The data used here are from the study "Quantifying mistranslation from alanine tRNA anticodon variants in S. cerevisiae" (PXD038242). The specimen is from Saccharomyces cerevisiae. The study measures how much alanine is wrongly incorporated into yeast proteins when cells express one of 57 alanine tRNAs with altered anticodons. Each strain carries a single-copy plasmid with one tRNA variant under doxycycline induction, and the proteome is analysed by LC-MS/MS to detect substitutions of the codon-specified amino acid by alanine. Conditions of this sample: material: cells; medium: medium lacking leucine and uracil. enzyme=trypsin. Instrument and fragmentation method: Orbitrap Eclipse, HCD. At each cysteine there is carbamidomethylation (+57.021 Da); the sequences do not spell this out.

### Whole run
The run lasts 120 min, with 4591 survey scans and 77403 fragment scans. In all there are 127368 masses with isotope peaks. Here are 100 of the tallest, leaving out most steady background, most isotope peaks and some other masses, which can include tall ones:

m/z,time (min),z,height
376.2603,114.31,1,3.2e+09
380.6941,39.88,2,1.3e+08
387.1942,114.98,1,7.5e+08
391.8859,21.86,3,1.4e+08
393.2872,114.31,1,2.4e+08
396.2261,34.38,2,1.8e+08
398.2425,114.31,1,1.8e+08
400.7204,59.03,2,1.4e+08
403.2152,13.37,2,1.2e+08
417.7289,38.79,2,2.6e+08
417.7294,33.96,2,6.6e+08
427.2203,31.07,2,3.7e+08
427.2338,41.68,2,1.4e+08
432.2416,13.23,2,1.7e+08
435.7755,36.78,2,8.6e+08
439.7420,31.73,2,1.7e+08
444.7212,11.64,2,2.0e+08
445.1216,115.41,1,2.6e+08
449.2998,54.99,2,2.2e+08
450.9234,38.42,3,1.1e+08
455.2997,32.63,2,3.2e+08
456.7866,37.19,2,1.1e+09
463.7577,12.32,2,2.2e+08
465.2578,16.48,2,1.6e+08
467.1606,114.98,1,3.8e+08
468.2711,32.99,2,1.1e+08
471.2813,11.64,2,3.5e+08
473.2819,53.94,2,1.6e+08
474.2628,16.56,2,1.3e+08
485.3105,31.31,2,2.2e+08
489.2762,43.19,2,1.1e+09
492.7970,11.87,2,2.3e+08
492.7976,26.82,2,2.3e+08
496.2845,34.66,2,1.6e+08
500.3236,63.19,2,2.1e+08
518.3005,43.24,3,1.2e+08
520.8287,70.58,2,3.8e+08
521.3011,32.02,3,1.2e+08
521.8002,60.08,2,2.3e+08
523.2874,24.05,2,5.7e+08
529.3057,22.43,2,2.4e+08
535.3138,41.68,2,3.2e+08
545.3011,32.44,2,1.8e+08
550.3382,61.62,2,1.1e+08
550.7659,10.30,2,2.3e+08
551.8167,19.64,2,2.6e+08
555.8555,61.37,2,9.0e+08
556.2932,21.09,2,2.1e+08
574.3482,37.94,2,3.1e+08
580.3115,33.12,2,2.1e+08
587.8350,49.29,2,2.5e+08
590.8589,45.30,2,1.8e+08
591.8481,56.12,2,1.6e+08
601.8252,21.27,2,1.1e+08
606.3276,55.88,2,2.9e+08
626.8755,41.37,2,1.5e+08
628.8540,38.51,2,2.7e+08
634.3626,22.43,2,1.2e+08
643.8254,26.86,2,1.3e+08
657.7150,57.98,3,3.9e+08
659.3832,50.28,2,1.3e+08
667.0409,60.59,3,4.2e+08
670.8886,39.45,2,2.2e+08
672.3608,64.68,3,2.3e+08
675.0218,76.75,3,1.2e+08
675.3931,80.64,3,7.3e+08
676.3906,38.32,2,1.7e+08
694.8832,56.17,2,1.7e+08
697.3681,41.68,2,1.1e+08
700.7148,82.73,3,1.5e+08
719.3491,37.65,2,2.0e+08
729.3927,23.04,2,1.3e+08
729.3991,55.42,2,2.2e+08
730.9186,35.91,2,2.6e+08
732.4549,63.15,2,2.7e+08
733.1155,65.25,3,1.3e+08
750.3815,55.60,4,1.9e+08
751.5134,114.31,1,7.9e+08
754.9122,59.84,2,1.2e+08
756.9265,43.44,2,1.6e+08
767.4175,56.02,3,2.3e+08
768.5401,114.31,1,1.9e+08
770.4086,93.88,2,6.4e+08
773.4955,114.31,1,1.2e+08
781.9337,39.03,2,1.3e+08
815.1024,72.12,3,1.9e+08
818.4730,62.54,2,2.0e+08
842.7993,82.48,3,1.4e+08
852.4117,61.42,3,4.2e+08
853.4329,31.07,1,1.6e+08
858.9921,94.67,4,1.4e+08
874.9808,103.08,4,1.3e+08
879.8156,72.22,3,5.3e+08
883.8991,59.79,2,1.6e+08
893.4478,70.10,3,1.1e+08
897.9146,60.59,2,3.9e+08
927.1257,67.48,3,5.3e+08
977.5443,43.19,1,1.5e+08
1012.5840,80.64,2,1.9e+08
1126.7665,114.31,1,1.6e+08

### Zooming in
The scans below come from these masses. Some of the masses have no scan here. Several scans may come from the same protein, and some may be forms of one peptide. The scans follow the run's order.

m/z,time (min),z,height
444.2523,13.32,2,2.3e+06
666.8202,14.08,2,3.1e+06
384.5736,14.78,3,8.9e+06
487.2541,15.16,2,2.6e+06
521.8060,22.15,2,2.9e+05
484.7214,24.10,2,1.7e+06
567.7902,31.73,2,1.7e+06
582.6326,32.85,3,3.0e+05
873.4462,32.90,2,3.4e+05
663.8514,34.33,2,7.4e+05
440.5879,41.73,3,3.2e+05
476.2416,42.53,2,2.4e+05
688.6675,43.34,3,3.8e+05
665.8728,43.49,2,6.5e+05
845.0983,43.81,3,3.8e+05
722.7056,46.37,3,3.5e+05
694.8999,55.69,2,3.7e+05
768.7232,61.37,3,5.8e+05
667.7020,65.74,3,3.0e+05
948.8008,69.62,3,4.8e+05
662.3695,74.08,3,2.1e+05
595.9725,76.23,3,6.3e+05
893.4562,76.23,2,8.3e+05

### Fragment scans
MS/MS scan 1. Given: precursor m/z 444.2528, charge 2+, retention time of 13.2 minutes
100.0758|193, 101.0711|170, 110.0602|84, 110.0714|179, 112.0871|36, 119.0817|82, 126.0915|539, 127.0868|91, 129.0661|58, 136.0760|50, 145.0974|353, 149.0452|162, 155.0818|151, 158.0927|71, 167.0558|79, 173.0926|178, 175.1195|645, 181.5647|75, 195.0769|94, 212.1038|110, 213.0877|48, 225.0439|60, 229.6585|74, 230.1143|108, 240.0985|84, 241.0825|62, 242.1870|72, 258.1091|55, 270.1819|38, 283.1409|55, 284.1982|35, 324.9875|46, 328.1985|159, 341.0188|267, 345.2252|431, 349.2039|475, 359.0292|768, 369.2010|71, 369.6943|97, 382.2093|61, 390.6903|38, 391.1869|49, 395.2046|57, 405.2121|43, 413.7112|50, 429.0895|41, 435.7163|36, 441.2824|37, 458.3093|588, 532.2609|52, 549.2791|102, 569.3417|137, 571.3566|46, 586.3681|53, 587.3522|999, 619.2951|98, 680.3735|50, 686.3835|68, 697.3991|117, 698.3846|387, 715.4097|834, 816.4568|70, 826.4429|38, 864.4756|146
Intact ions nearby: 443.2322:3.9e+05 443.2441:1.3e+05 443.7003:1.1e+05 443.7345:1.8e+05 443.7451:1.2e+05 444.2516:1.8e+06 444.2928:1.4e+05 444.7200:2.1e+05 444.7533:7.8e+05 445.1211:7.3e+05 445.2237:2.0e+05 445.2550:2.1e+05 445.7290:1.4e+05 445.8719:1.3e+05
Interpretation: ATQELK[Acetyl]R (confident)
Fragment matches: 587.3522 -> y(4); 715.4097 -> y(5); 175.1195 -> y(1); 458.3093 -> y(3); 126.0915 -> K(ac)-NH3 immonium; 349.2039 -> y(5)-H2O²⁺; 345.2252 -> y(2); 698.3846 -> y(5)-NH3; 145.0974 -> a(2); 173.0926 -> b(2); 101.0711 -> Q immonium; 328.1985 -> y(2)-NH3; 155.0818 -> b(2)-H2O; 569.3417 -> y(4)-H2O; 697.3991 -> y(5)-H2O; 212.1038 -> int. TQ-H2O; 230.1143 -> int. TQ; 240.0985 -> int. QE-H2O; 158.0927 -> y(1)-NH3; 816.4568 -> y(6); 258.1091 -> int. QE; 283.1409 -> b(3)-H2O; 441.2824 -> y(3)-NH3; 112.0871 -> R-NH3 immonium; 284.1982 -> int. LK[Acetyl]

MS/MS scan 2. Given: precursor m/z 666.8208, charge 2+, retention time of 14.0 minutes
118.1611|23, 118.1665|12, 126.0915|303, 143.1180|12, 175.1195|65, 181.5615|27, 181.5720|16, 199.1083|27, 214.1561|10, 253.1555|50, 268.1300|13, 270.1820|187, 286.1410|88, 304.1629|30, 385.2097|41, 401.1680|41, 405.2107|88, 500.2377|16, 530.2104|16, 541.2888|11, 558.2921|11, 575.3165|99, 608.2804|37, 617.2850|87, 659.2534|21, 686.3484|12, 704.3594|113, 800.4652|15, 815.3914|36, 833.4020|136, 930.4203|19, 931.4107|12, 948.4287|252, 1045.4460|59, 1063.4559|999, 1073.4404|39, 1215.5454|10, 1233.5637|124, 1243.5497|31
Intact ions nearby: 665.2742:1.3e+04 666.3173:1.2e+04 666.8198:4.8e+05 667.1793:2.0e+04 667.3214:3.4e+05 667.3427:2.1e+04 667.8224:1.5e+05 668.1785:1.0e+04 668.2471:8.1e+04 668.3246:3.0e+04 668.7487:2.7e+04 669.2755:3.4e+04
Interpretation: VK[Acetyl]DDEEK[Acetyl]TER (fairly confident)
Fragment matches: 1063.4559 -> y(8); 126.0915 -> K(ac)-NH3 immonium; 948.4287 -> y(7); 270.1820 -> b(2); 833.4020 -> y(6); 1233.5637 -> y(9); 704.3594 -> y(5); 575.3165 -> y(4); 286.1410 -> int. K[Acetyl]D; 405.2107 -> y(3); 617.2850 -> y(9)²⁺; 175.1195 -> y(1); 1045.4460 -> y(8)-H2O; 253.1555 -> b(2)-NH3; 401.1680 -> int. K[Acetyl]DD; 385.2097 -> b(3); 608.2804 -> y(9)-H2O²⁺; 815.3914 -> y(6)-H2O; 304.1629 -> y(2); 930.4203 -> y(7)-H2O; 530.2104 -> int. K[Acetyl]DDE; 500.2377 -> b(4); 686.3484 -> y(5)-H2O; 931.4107 -> y(7)-NH3; 143.1180 -> K(ac) immonium; 558.2921 -> y(4)-NH3; 1215.5454 -> y(9)-H2O

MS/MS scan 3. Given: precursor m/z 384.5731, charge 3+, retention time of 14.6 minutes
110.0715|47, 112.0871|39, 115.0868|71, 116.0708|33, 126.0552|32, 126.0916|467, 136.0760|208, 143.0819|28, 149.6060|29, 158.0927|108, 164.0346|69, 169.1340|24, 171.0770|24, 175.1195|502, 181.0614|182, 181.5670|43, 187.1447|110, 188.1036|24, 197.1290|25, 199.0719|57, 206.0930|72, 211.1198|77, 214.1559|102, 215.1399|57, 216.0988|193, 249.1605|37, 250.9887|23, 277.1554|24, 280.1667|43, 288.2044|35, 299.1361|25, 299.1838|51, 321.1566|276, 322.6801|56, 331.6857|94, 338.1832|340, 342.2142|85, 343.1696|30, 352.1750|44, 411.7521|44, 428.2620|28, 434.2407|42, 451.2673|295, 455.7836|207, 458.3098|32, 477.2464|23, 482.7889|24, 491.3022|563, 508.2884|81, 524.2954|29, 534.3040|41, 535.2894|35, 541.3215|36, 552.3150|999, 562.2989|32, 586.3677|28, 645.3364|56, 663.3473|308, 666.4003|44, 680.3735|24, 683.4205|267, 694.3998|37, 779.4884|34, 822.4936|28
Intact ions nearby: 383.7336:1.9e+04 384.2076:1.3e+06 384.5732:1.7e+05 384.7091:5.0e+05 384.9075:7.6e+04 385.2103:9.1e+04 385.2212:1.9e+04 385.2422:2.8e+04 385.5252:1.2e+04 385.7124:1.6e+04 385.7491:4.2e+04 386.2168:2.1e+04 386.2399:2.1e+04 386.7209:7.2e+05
Interpretation: no reliable match

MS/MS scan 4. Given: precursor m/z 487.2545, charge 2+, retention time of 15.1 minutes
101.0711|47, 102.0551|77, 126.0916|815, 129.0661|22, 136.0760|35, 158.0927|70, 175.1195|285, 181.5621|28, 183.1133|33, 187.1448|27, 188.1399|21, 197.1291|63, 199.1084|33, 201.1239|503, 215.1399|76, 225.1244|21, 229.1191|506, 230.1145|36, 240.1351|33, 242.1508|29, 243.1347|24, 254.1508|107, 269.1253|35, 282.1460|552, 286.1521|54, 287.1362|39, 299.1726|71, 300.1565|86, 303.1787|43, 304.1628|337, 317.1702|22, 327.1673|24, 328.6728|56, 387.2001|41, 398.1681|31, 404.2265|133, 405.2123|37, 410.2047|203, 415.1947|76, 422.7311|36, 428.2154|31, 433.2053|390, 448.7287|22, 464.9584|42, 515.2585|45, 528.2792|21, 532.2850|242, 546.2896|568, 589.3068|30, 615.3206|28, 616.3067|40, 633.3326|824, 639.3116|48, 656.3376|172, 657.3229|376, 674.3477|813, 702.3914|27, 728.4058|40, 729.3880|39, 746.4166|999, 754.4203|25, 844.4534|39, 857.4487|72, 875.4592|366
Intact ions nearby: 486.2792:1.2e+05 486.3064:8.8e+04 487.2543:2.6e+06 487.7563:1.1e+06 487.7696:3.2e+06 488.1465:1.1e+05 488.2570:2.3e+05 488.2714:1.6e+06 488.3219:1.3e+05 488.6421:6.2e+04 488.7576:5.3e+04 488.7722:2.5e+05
Interpretation: EK[Acetyl]QLEER (confident)
Fragment matches: 126.0916 -> K(ac)-NH3 immonium; 674.3477 -> y(5); 546.2896 -> y(4); 282.1460 -> b(2)-H2O; 433.2053 -> y(3); 657.3229 -> y(5)-NH3; 304.1628 -> y(2); 175.1195 -> y(1); 410.2047 -> b(3)-H2O; 656.3376 -> y(5)-H2O; 300.1565 -> b(2); 102.0551 -> a(1); 215.1399 -> int. LE-CO; 415.1947 -> y(3)-H2O; 299.1726 -> int. K[Acetyl]Q; 158.0927 -> y(1)-NH3; 328.6728 -> y(5)-H2O²⁺; 286.1521 -> y(2)-H2O; 101.0711 -> Q immonium; 287.1362 -> y(2)-NH3; 844.4534 -> y(6); 422.7311 -> y(6)²⁺; 428.2154 -> b(3); 242.1508 -> int. QL; 243.1347 -> int. LE; 225.1244 -> int. LE-H2O; 528.2792 -> y(4)-H2O
Another precursor seems to contribute: VEITQTQR, 2+, precursor 487.77. Ions: 229.1191 -> b(2); 303.1787 -> y(2); 404.2265 -> y(3); 532.2850 -> y(4); 633.3326 -> y(5); 746.4166 -> y(6); 875.4592 -> y(7)

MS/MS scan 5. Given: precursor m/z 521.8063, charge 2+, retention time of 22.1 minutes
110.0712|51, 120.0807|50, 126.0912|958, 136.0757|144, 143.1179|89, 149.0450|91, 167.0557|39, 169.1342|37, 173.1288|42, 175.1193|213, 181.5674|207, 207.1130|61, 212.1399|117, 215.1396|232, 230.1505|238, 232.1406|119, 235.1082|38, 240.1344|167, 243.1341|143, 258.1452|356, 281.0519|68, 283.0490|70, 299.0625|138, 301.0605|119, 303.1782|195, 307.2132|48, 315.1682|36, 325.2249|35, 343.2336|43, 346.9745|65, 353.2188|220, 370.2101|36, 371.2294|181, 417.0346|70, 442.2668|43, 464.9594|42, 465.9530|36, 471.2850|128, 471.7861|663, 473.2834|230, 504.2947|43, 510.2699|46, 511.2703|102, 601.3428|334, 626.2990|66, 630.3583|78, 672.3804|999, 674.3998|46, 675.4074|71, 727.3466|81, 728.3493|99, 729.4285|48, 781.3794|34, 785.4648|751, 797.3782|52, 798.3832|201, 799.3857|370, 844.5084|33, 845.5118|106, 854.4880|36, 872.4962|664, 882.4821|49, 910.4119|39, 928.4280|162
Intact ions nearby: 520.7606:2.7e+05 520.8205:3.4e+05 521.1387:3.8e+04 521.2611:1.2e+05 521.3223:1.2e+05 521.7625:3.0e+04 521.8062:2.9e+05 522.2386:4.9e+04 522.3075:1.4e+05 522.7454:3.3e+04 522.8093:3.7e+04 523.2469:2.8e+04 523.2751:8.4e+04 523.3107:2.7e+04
Interpretation: K[Acetyl]SIAQK[Acetyl]AGR (fairly confident)
Fragment matches: 672.3804 -> y(6); 126.0912 -> K(ac)-NH3 immonium; 785.4648 -> y(7); 872.4962 -> y(8); 258.1452 -> b(2); 601.3428 -> y(5); 230.1505 -> a(2); 473.2834 -> y(4); 353.2188 -> b(3)-H2O; 175.1193 -> y(1); 303.1782 -> y(3); 371.2294 -> b(3); 240.1344 -> b(2)-H2O; 232.1406 -> y(2); 143.1179 -> a(1); 343.2336 -> a(3); 442.2668 -> b(4); 854.4880 -> y(8)-H2O; 370.2101 -> int. AQK[Acetyl]

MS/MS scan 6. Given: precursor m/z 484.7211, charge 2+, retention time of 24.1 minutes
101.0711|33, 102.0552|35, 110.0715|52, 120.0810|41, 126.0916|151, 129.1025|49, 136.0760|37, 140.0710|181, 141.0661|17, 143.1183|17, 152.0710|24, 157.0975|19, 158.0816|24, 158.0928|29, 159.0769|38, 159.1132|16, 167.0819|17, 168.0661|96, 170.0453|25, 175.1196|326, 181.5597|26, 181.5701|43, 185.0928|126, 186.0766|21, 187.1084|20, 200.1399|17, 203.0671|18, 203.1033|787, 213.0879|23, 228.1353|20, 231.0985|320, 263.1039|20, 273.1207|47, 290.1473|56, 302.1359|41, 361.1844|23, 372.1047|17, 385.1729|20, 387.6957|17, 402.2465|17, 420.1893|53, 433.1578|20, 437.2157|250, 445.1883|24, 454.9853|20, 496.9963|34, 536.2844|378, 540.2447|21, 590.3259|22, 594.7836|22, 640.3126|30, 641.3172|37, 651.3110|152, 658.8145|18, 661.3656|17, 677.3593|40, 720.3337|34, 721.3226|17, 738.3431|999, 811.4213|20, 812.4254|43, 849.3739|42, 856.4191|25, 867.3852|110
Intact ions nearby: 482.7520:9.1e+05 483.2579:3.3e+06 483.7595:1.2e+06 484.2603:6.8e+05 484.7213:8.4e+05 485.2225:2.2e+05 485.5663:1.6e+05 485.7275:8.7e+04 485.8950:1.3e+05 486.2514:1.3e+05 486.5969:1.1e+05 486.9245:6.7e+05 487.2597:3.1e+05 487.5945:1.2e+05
Interpretation: TESDVFDR (confident)
Fragment matches: 738.3431 -> y(6); 203.1033 -> a(2); 536.2844 -> y(4); 175.1196 -> y(1); 231.0985 -> b(2); 437.2157 -> y(3); 651.3110 -> y(5); 867.3852 -> y(7); 290.1473 -> y(2); 420.1893 -> y(3)-NH3; 273.1207 -> y(2)-NH3; 849.3739 -> y(7)-H2O; 120.0810 -> F immonium; 302.1359 -> int. SDV; 102.0552 -> E immonium; 720.3337 -> y(6)-H2O; 158.0928 -> y(1)-NH3; 213.0879 -> b(2)-H2O; 263.1039 -> int. FD; 433.1578 -> b(4); 203.0671 -> int. SD; 721.3226 -> y(6)-NH3

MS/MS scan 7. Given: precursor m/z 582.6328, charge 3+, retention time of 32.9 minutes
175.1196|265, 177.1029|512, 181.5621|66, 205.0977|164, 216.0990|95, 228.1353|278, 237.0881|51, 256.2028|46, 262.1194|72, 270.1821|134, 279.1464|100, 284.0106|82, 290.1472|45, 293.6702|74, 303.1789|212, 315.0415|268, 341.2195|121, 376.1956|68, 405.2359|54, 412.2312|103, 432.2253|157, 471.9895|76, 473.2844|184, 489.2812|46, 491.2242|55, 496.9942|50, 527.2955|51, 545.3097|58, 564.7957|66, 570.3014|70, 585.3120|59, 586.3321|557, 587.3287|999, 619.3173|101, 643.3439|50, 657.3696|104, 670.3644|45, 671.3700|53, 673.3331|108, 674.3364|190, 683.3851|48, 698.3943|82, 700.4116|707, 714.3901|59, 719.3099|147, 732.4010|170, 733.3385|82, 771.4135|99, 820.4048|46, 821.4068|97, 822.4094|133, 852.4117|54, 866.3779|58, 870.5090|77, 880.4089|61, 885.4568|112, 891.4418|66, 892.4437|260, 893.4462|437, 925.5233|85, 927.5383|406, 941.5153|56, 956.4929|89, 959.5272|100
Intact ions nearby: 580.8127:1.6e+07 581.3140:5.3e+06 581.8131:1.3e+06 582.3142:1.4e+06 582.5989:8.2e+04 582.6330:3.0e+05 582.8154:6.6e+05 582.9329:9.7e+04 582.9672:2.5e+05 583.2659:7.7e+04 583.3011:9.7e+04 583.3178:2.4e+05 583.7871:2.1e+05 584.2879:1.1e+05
Interpretation: SQSLTSSVANNAPQSVR (confident)
Fragment matches: 586.3321 -> y(5); 175.1196 -> y(1); 885.4568 -> y(8); 657.3696 -> y(6); 771.4135 -> y(7); 216.0990 -> b(2); 956.4929 -> y(9); 293.6702 -> y(5)²⁺; 489.2812 -> y(4)

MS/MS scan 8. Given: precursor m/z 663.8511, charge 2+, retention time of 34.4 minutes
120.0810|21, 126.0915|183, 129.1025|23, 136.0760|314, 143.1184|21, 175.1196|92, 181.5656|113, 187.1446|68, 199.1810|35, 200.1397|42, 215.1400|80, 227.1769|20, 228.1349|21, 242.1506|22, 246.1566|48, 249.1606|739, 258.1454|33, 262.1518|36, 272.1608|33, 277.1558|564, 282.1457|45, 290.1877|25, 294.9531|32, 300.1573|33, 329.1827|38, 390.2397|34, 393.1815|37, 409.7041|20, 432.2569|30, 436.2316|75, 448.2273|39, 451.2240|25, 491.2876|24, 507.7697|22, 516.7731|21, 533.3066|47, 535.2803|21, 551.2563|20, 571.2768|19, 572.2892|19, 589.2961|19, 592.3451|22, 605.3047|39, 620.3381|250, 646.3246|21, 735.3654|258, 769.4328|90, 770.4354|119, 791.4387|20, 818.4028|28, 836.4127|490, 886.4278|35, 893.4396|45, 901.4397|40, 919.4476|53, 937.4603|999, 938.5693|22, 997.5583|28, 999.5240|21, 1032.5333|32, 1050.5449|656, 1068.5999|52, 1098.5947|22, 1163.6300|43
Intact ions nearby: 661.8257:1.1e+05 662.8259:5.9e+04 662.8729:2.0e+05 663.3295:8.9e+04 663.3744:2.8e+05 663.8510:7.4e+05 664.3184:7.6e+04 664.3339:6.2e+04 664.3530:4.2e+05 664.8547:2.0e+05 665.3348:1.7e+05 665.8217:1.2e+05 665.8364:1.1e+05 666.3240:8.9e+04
Interpretation: YLITTDSTK[Acetyl]SR (confident)
Fragment matches: 937.4603 -> y(8); 249.1606 -> a(2); 1050.5449 -> y(9); 277.1558 -> b(2); 836.4127 -> y(7); 136.0760 -> Y immonium; 735.3654 -> y(6); 620.3381 -> y(5); 126.0915 -> K(ac)-NH3 immonium; 175.1196 -> y(1); 215.1400 -> int. IT; 187.1446 -> int. IT-CO; 919.4476 -> y(8)-H2O; 533.3066 -> y(4); 1163.6300 -> y(10); 262.1518 -> y(2); 199.1810 -> int. LI-CO; 390.2397 -> b(3); 258.1454 -> int. K[Acetyl]S; 272.1608 -> int. TK[Acetyl]; 1032.5333 -> y(9)-H2O; 432.2569 -> y(3); 818.4028 -> y(7)-H2O; 491.2876 -> b(4); 143.1184 -> K(ac) immonium; 516.7731 -> y(9)-H2O²⁺; 409.7041 -> y(7)-H2O²⁺; 227.1769 -> int. LI

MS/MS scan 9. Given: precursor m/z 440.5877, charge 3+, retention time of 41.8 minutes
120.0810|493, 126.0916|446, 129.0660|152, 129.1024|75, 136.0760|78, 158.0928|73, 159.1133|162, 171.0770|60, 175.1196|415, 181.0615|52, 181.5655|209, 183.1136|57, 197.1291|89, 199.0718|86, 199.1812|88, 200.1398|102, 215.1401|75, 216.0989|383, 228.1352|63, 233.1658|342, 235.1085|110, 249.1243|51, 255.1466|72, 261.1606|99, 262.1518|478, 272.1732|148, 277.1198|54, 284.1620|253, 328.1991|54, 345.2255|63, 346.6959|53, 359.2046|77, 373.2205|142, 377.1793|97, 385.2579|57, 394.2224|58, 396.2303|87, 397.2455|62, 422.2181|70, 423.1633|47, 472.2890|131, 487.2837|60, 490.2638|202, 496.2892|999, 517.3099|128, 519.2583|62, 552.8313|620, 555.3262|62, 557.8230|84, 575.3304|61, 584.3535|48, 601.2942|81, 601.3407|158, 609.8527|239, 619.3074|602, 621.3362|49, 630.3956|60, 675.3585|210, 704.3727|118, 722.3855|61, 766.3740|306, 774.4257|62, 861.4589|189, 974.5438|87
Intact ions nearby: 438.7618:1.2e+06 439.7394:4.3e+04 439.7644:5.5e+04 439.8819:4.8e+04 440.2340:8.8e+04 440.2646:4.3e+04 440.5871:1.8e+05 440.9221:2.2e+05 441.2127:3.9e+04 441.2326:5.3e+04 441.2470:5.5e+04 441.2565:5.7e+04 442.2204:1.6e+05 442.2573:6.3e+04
Interpretation: TNILSVYRPTR (confident)
Fragment matches: 496.2892 -> y(8)²⁺; 552.8313 -> y(9)²⁺; 175.1196 -> y(1); 216.0989 -> b(2); 609.8527 -> y(10)²⁺; 675.3585 -> y(5)-NH3; 861.4589 -> y(7)-NH3; 601.3407 -> y(10)-NH3²⁺; 373.2205 -> y(3); 396.2303 -> y(6)²⁺; 974.5438 -> y(8)-NH3; 199.0718 -> b(2)-NH3; 136.0760 -> Y immonium; 158.0928 -> y(1)-NH3; 774.4257 -> y(6)-NH3; 487.2837 -> y(8)-H2O²⁺; 346.6959 -> y(5)²⁺

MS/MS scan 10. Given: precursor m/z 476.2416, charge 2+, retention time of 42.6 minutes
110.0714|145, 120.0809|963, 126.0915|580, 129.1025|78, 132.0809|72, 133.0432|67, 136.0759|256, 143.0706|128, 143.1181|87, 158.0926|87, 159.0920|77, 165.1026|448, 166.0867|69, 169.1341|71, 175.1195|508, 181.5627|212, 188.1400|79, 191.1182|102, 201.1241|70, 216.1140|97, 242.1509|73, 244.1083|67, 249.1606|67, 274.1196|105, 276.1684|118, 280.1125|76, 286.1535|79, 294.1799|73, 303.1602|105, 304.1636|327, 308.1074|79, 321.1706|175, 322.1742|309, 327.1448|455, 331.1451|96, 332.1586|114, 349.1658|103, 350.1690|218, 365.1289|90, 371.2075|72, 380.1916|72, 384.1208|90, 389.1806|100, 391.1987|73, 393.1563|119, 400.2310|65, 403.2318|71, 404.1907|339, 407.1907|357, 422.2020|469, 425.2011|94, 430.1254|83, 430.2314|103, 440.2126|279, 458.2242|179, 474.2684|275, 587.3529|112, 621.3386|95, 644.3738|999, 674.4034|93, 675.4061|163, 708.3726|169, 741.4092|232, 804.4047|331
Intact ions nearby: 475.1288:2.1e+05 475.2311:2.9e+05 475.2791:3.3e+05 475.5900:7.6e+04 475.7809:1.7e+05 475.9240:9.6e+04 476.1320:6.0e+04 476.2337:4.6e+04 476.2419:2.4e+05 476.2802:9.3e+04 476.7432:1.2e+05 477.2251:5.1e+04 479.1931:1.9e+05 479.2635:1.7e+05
Interpretation: FCGLAIDR (confident)
Fragment matches: 644.3738 -> y(6); 120.0809 -> F immonium; 175.1195 -> y(1); 804.4047 -> y(7); 474.2684 -> y(4); 587.3529 -> y(5); 331.1451 -> int. CGL; 365.1289 -> b(3); 158.0926 -> y(1)-NH3; 308.1074 -> b(2); 280.1125 -> a(2); 294.1799 -> y(5)²⁺; 242.1509 -> int. GLA; 403.2318 -> y(3); 133.0432 -> C(cam) immonium

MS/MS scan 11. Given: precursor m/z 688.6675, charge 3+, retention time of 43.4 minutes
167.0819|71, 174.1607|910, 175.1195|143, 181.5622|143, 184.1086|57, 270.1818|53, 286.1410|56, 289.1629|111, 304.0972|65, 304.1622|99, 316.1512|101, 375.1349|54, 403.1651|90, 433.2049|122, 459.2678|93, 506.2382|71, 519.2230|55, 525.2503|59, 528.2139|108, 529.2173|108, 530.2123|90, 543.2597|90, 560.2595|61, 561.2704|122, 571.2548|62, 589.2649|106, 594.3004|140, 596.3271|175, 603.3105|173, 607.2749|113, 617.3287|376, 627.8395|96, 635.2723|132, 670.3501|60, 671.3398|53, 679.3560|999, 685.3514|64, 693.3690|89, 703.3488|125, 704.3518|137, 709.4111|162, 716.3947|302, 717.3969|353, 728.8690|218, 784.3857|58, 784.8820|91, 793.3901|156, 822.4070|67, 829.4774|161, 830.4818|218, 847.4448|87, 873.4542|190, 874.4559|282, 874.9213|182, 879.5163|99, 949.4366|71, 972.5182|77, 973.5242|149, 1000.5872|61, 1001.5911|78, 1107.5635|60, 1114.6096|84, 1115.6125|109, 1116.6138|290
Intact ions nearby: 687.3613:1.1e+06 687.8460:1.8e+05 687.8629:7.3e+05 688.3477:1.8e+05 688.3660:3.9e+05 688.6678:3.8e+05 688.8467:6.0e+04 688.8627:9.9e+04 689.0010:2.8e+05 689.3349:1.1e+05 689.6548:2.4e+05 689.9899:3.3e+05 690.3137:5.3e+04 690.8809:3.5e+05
Interpretation: SDIYESDNNFK[Acetyl]LHK[Acetyl]GGR (fairly confident)
Fragment matches: 728.8690 -> y(12)²⁺; 874.9213 -> y(14)²⁺; 596.3271 -> y(5); 709.4111 -> y(6); 793.3901 -> y(13)²⁺; 175.1195 -> y(1); 289.1629 -> y(3); 316.1512 -> b(3); 879.5163 -> y(7); 627.8395 -> y(10)²⁺; 459.2678 -> y(4); 784.8820 -> y(13)-NH3²⁺; 685.3514 -> y(11)²⁺; 784.3857 -> y(13)-H2O²⁺

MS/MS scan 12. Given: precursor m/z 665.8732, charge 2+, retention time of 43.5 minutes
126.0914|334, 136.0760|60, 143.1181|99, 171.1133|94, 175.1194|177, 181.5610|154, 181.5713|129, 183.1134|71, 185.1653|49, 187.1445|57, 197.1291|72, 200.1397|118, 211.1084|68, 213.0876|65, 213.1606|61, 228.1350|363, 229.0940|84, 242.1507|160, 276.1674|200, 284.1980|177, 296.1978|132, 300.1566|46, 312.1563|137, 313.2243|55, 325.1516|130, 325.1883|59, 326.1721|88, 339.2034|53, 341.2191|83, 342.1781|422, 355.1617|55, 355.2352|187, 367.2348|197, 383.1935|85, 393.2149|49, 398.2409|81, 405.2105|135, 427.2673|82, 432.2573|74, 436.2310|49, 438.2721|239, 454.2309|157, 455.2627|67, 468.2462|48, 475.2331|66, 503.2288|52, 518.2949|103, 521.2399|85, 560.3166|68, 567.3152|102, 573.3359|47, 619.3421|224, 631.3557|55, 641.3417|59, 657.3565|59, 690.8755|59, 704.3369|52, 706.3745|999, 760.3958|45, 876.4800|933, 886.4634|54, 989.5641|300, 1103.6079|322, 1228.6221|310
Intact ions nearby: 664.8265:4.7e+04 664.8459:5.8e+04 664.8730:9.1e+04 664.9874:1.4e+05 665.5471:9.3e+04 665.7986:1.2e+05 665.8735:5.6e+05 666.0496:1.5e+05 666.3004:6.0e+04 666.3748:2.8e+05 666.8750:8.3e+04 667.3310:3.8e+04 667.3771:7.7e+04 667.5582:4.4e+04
Interpretation: LNNLK[Acetyl]STIETR (confident)
Fragment matches: 706.3745 -> y(6); 876.4800 -> y(7); 342.1781 -> b(3); 228.1350 -> b(2); 126.0914 -> K(ac)-NH3 immonium; 1103.6079 -> y(9); 989.5641 -> y(8); 619.3421 -> y(5); 276.1674 -> y(2); 284.1980 -> int. LK[Acetyl]; 175.1194 -> y(1); 405.2105 -> y(3); 325.1516 -> b(3)-NH3; 200.1397 -> a(2); 518.2949 -> y(4); 143.1181 -> K(ac) immonium; 229.0940 -> int. NN; 427.2673 -> a(4); 398.2409 -> int. NLK[Acetyl]; 211.1084 -> b(2)-NH3; 455.2627 -> b(4); 657.3565 -> precursor-NH3²⁺

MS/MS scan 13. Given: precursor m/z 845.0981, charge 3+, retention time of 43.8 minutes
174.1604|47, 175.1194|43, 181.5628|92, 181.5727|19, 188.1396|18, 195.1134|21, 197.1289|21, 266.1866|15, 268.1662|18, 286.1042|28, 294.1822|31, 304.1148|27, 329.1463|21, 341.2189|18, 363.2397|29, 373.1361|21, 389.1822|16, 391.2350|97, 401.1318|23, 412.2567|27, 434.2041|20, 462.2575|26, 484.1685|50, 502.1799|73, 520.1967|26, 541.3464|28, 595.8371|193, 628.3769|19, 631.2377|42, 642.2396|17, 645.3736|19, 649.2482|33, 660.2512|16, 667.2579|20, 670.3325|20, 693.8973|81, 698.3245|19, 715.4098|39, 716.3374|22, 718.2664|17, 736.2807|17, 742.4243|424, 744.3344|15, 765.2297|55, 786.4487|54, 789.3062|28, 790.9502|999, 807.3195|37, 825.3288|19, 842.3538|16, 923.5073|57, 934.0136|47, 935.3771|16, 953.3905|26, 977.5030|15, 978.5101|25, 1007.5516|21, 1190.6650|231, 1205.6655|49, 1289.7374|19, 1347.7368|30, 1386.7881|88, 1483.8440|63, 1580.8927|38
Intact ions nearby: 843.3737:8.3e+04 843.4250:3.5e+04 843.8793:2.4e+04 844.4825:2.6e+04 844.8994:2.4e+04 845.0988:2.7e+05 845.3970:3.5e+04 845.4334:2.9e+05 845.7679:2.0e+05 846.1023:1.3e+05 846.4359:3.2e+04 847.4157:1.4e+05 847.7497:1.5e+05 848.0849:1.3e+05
Interpretation: ESSDTFSAQPPPVPK[Acetyl]HASSPVK[Acetyl]R (fairly confident)
Fragment matches: 790.9502 -> y(14)²⁺; 742.4243 -> y(13)²⁺; 1190.6650 -> y(10); 595.8371 -> y(10)²⁺; 391.2350 -> int. PPPV; 1386.7881 -> y(12); 693.8973 -> y(12)²⁺; 502.1799 -> b(5)-H2O; 1483.8440 -> y(13); 923.5073 -> y(8); 786.4487 -> y(7); 934.0136 -> y(17)²⁺; 175.1194 -> y(1); 715.4098 -> y(6); 1580.8927 -> y(14); 807.3195 -> b(8)-H2O; 649.2482 -> b(6)-H2O; 294.1822 -> int. PPV; 286.1042 -> b(3)-H2O; 541.3464 -> y(4); 304.1148 -> b(3); 462.2575 -> y(8)²⁺; 953.3905 -> b(9); 401.1318 -> b(4)-H2O; 197.1289 -> int. PV; 195.1134 -> int. PP; 1007.5516 -> y(18)²⁺; 667.2579 -> b(6); 434.2041 -> int. FSAQ; 825.3288 -> b(8); 628.3769 -> y(5); 645.3736 -> y(11)²⁺; 1289.7374 -> y(11); 268.1662 -> int. PK[Acetyl]; 736.2807 -> b(7)-H2O; 935.3771 -> b(9)-H2O

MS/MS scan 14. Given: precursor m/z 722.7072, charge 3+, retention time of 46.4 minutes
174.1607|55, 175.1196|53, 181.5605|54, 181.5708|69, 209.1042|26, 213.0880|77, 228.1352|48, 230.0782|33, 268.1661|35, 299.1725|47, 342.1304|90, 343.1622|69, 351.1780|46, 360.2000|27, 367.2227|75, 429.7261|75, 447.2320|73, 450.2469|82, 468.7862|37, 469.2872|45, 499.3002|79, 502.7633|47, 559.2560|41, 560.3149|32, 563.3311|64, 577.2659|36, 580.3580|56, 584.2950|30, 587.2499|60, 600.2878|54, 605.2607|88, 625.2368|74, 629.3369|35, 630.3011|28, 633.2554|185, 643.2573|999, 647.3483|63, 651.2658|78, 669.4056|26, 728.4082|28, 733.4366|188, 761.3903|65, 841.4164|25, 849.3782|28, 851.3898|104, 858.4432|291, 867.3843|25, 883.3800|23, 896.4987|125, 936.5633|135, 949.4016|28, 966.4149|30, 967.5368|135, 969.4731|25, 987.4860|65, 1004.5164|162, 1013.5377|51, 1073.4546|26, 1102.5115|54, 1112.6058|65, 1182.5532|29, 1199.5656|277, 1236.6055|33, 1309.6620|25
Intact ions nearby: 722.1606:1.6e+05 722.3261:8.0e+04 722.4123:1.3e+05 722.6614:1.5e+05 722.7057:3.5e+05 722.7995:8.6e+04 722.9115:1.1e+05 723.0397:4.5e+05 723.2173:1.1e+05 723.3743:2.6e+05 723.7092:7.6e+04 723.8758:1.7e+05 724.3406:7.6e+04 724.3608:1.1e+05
Interpretation: NVHVLK[Acetyl]YAPDEPNSLSGQR (confident)
Fragment matches: 858.4432 -> y(8); 1199.5656 -> y(11); 733.4366 -> b(6); 967.5368 -> b(8); 896.4987 -> b(7); 342.1304 -> int. PDE; 450.2469 -> b(4); 429.7261 -> y(8)²⁺; 367.2227 -> b(6)²⁺; 447.2320 -> y(4); 987.4860 -> y(9); 761.3903 -> y(7); 563.3311 -> b(5); 647.3483 -> y(6); 1102.5115 -> y(10); 600.2878 -> y(11)²⁺; 175.1196 -> y(1); 351.1780 -> b(3); 629.3369 -> y(6)-H2O; 560.3149 -> y(5); 360.2000 -> y(3); 969.4731 -> y(9)-H2O; 841.4164 -> y(8)-NH3

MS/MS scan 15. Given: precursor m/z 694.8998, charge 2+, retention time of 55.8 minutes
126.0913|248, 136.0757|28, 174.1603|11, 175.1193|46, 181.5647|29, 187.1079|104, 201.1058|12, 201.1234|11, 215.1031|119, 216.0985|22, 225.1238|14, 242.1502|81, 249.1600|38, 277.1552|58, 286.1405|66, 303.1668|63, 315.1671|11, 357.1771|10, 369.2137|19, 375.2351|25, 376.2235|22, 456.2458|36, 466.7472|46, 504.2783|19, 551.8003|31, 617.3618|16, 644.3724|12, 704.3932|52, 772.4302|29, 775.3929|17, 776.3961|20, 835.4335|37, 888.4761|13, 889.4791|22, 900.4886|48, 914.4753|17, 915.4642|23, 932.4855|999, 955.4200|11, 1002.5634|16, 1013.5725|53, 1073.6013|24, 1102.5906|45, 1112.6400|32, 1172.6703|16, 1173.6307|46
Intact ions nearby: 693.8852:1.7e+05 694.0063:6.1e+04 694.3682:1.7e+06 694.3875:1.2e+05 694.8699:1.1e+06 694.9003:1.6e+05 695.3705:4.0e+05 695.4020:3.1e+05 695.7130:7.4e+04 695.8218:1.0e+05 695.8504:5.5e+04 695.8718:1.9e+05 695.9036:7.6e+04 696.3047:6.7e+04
Interpretation: LYVIQQQIIDR (fairly confident)
Fragment matches: 277.1552 -> b(2); 1013.5725 -> y(8); 900.4886 -> y(7); 175.1193 -> y(1); 249.1600 -> a(2); 1112.6400 -> y(9); 772.4302 -> y(6); 136.0757 -> Y immonium; 376.2235 -> b(3); 617.3618 -> b(5); 644.3724 -> y(5)

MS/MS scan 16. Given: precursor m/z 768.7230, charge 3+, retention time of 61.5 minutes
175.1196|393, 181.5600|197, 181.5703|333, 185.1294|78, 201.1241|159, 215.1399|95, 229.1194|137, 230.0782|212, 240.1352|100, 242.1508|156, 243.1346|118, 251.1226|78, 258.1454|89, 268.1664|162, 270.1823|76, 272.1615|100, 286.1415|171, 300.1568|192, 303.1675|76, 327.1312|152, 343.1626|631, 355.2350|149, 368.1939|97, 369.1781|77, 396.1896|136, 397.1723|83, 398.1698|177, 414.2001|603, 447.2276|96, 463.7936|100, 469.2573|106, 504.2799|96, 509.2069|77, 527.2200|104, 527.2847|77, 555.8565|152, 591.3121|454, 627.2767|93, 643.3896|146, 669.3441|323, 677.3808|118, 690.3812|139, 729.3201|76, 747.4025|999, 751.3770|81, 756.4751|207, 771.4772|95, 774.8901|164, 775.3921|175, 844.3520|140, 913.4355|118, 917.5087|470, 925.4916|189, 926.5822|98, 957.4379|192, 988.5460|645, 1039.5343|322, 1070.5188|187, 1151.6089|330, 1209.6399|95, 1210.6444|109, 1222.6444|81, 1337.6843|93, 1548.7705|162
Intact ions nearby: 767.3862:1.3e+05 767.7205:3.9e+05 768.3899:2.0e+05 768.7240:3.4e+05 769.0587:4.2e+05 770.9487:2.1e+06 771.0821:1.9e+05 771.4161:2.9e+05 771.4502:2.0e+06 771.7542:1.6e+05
Interpretation: NDLAITGAPDNAYAK[Acetyl]GVSSIER (confident)
Fragment matches: 747.4025 -> y(7); 988.5460 -> y(9); 343.1626 -> b(3); 414.2001 -> b(4); 917.5087 -> y(8); 591.3121 -> y(5); 175.1196 -> y(1); 1151.6089 -> y(10); 230.0782 -> b(2); 300.1568 -> int. DLA; 398.1698 -> int. APDN; 775.3921 -> y(14)²⁺+i; 774.8901 -> y(14)²⁺; 1548.7705 -> y(14); 201.1241 -> int. SI; 242.1508 -> int. AK[Acetyl]; 327.1312 -> int. PDN; 690.3812 -> y(6); 229.1194 -> int. DL; 396.1896 -> b(4)-H2O; 243.1346 -> int. IE; 272.1615 -> int. ITG; 504.2799 -> y(4); 215.1399 -> int. IT; 397.1723 -> b(4)-NH3; 1222.6444 -> y(11); 185.1294 -> int. LA; 527.2847 -> b(5)

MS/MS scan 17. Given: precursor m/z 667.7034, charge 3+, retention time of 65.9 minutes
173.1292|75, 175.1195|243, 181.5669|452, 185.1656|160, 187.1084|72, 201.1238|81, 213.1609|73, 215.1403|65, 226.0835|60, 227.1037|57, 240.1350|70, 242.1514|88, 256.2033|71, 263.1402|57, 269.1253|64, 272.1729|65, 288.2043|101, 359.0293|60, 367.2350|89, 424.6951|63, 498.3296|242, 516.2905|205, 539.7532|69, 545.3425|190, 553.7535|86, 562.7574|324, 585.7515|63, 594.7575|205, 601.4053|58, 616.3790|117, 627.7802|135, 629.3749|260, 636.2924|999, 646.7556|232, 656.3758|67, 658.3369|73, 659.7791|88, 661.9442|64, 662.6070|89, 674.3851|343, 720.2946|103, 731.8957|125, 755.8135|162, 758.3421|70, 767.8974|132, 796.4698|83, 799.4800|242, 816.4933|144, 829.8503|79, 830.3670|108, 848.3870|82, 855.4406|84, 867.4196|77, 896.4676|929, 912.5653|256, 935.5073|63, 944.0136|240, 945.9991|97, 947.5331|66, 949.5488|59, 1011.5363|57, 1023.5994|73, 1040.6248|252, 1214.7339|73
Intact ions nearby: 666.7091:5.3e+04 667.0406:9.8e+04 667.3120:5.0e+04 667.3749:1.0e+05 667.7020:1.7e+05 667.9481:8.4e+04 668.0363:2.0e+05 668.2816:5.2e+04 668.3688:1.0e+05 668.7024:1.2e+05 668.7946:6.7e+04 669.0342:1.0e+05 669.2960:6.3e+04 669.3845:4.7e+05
Interpretation: VTEM[Oxidation]K[Acetyl]NSIQIK[Acetyl]LNNLR (fairly confident)
Fragment matches: 629.3749 -> y(5); 912.5653 -> y(7); 1040.6248 -> y(8); 175.1195 -> y(1); 799.4800 -> y(6); 516.2905 -> y(4); 830.3670 -> b(7)-H2O; 288.2043 -> y(2); 848.3870 -> b(7); 201.1238 -> b(2); 173.1292 -> a(2); 1023.5994 -> y(8)-NH3; 424.6951 -> b(7)²⁺

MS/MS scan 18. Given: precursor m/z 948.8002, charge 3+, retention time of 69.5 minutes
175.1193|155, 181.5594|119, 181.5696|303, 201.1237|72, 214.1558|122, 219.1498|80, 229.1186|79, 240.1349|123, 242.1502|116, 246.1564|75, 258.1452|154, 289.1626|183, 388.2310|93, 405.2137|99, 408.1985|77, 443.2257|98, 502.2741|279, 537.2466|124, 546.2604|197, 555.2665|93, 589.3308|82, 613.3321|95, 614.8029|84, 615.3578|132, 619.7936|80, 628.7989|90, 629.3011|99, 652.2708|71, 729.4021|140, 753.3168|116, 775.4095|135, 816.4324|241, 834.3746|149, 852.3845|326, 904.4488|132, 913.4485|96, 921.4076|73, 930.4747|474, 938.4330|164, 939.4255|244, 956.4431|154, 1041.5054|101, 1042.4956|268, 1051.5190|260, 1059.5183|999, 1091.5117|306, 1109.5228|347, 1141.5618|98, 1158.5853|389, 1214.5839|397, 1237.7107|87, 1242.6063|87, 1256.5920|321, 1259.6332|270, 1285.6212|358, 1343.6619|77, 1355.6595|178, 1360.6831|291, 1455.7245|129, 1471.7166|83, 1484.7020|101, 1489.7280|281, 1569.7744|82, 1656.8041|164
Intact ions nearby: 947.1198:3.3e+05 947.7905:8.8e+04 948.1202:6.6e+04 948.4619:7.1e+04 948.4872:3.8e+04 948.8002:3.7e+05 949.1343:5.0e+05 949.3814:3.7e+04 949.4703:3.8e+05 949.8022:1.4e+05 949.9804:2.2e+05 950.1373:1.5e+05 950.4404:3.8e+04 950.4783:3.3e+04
Interpretation: GNVHEDTVSK[Acetyl]FVETTVENSNLNVNR (confident)
Fragment matches: 1059.5183 -> y(9); 930.4747 -> y(8); 1158.5853 -> y(10); 1109.5228 -> b(10); 852.3845 -> b(8); 1256.5920 -> b(11); 1091.5117 -> b(10)-H2O; 1360.6831 -> y(12); 1489.7280 -> y(13); 502.2741 -> y(4); 1259.6332 -> y(11); 1042.4956 -> y(9)-NH3; 939.4255 -> b(9); 816.4324 -> y(7); 546.2604 -> b(10)-H2O²⁺; 289.1626 -> y(2); 1355.6595 -> b(12); 175.1193 -> y(1); 258.1452 -> int. SK[Acetyl]; 834.3746 -> b(8)-H2O; 729.4021 -> y(6); 615.3578 -> y(5); 537.2466 -> b(5); 240.1349 -> int. SK[Acetyl]-H2O; 753.3168 -> b(7); 1041.5054 -> y(9)-H2O; 1484.7020 -> b(13); 405.2137 -> int. SK[Acetyl]F; 629.3011 -> b(11)²⁺+i; 1141.5618 -> y(10)-NH3; 913.4485 -> y(8)-NH3; 388.2310 -> y(3); 555.2665 -> b(10)²⁺; 628.7989 -> b(11)²⁺; 1242.6063 -> y(11)-NH3; 1471.7166 -> y(13)-H2O; 619.7936 -> b(11)-H2O²⁺; 229.1186 -> int. VE; 408.1985 -> b(4); 1343.6619 -> y(12)-NH3; 921.4076 -> b(9)-H2O; 201.1237 -> int. TV; 652.2708 -> b(6)

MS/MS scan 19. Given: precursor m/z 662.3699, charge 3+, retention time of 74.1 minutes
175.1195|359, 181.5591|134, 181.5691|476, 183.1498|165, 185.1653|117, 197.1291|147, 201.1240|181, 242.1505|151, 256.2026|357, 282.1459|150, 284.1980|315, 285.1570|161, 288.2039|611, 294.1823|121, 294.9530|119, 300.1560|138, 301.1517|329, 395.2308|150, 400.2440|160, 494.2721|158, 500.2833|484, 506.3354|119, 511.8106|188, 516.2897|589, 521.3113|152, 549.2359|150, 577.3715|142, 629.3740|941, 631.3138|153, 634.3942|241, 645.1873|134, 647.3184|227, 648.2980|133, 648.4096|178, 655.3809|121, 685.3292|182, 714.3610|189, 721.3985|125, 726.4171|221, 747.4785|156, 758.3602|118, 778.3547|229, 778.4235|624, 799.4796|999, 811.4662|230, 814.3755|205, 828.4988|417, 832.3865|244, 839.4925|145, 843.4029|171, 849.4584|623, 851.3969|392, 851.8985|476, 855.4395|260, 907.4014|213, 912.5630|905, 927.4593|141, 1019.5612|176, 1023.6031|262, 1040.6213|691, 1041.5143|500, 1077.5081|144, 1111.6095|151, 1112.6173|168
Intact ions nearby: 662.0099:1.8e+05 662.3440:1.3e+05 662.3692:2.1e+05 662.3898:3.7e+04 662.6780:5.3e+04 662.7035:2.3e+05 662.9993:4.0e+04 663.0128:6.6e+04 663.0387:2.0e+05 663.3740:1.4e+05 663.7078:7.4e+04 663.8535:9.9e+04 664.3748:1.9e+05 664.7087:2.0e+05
Relative to scan 17, the neutral mass is about 16.00 Da lighter. Recurring here: that scan's b(2), y(1), y(2), y(4), y(5), y(6), y(7) and y(8). Moved by the same mass: scan 17's b(7) to 832.3865.
Interpretation: VTEMK[Acetyl]NSIQIK[Acetyl]LNNLR (fairly confident)
Fragment matches: 799.4796 -> y(6); 629.3740 -> y(5); 912.5630 -> y(7); 1040.6213 -> y(8); 849.4584 -> b(14)²⁺; 288.2039 -> y(2); 516.2897 -> y(4); 175.1195 -> y(1); 1023.6031 -> y(8)-NH3; 832.3865 -> b(7); 814.3755 -> b(7)-H2O; 201.1240 -> b(2); 400.2440 -> y(6)²⁺; 631.3138 -> b(5); 927.4593 -> b(8)-H2O

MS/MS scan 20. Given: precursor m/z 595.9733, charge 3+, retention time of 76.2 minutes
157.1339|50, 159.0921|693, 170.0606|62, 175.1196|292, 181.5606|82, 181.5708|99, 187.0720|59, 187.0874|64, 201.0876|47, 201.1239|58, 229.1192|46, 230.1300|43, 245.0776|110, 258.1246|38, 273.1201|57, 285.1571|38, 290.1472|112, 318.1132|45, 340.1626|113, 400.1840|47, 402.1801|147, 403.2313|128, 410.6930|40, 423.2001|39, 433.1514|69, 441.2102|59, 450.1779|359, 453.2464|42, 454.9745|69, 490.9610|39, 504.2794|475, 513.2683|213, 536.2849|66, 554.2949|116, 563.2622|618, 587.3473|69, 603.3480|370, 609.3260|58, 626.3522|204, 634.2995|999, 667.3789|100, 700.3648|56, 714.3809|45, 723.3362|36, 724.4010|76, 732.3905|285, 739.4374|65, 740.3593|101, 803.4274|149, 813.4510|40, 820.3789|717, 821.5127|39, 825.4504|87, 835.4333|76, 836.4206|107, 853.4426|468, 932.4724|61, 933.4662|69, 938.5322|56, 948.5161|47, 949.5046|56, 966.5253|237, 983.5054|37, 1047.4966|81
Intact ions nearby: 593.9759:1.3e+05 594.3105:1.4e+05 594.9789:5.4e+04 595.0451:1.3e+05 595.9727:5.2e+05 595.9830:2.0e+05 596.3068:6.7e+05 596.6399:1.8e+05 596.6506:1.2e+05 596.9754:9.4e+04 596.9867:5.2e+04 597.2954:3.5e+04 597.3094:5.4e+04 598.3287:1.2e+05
Interpretation: LPNQTLGEIWALCDR (confident)
Fragment matches: 634.2995 -> y(5); 820.3789 -> y(6); 159.0921 -> W immonium; 563.2622 -> y(4); 853.4426 -> b(8); 450.1779 -> y(3); 175.1196 -> y(1); 966.5253 -> b(9); 402.1801 -> y(6)-NH3²⁺; 554.2949 -> b(5); 340.1626 -> int. PNQ; 290.1472 -> y(2); 836.4206 -> b(8)-NH3; 667.3789 -> b(6); 825.4504 -> a(8); 835.4333 -> b(8)-H2O; 724.4010 -> b(7); 933.4662 -> y(7); 433.1514 -> y(3)-NH3; 536.2849 -> b(5)-H2O; 187.0720 -> int. GE; 441.2102 -> int. PNQT; 273.1201 -> y(2)-NH3; 938.5322 -> a(9); 949.5046 -> b(9)-NH3; 948.5161 -> b(9)-H2O; 230.1300 -> int. WA-CO; 453.2464 -> b(4); 410.6930 -> y(6)²⁺; 258.1246 -> int. WA

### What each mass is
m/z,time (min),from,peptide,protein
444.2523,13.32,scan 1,ATQELK[Acetyl]R,EDE1
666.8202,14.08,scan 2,VK[Acetyl]DDEEK[Acetyl]TER,EDE1
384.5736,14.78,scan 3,not assigned,-
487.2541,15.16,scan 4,EK[Acetyl]QLEER,EDE1
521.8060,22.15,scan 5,K[Acetyl]SIAQK[Acetyl]AGR,CFT1
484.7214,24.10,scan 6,TESDVFDR,EDE1
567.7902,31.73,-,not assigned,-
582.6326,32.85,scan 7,SQSLTSSVANNAPQSVR,EDE1
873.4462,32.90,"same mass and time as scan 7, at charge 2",SQSLTSSVANNAPQSVR,EDE1
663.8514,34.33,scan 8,YLITTDSTK[Acetyl]SR,CFT1
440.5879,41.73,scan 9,TNILSVYRPTR,CFT1
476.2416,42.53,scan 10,FCGLAIDR,CFT1
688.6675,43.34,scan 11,SDIYESDNNFK[Acetyl]LHK[Acetyl]GGR,CFT1
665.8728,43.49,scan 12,LNNLK[Acetyl]STIETR,CFT1
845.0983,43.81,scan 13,ESSDTFSAQPPPVPK[Acetyl]HASSPVK[Acetyl]R,EDE1
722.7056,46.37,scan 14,NVHVLK[Acetyl]YAPDEPNSLSGQR,CFT1
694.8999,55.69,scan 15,LYVIQQQIIDR,CFT1
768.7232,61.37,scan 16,NDLAITGAPDNAYAK[Acetyl]GVSSIER,CFT1
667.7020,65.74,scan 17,VTEM[Oxidation]K[Acetyl]NSIQIK[Acetyl]LNNLR,EDE1
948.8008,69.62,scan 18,GNVHEDTVSK[Acetyl]FVETTVENSNLNVNR,EDE1
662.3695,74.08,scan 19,VTEMK[Acetyl]NSIQIK[Acetyl]LNNLR,EDE1
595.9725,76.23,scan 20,LPNQTLGEIWALCDR,EDE1
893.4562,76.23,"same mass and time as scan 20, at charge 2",LPNQTLGEIWALCDR,EDE1

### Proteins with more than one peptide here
- Scans 1, 2, 4, 6, 7, 13, 17, 18, 19 and 20: 9 peptides of EH domain-containing and endocytosis protein 1 (EDE1, P34216). These scans cover residues 167-181, 509-531, 630-652, 816-822, 913-955 and 1006-1022 of its 1381 residues.
- Scans 5, 8, 9, 10, 11, 12, 14, 15 and 16: 9 peptides of Protein CFT1 (CFT1, Q06632). These scans cover residues 34-44, 436-446, 585-612, 828-849, 1193-1211, 1269-1279, 1316-1323 and 1325-1333 of its 1357 residues.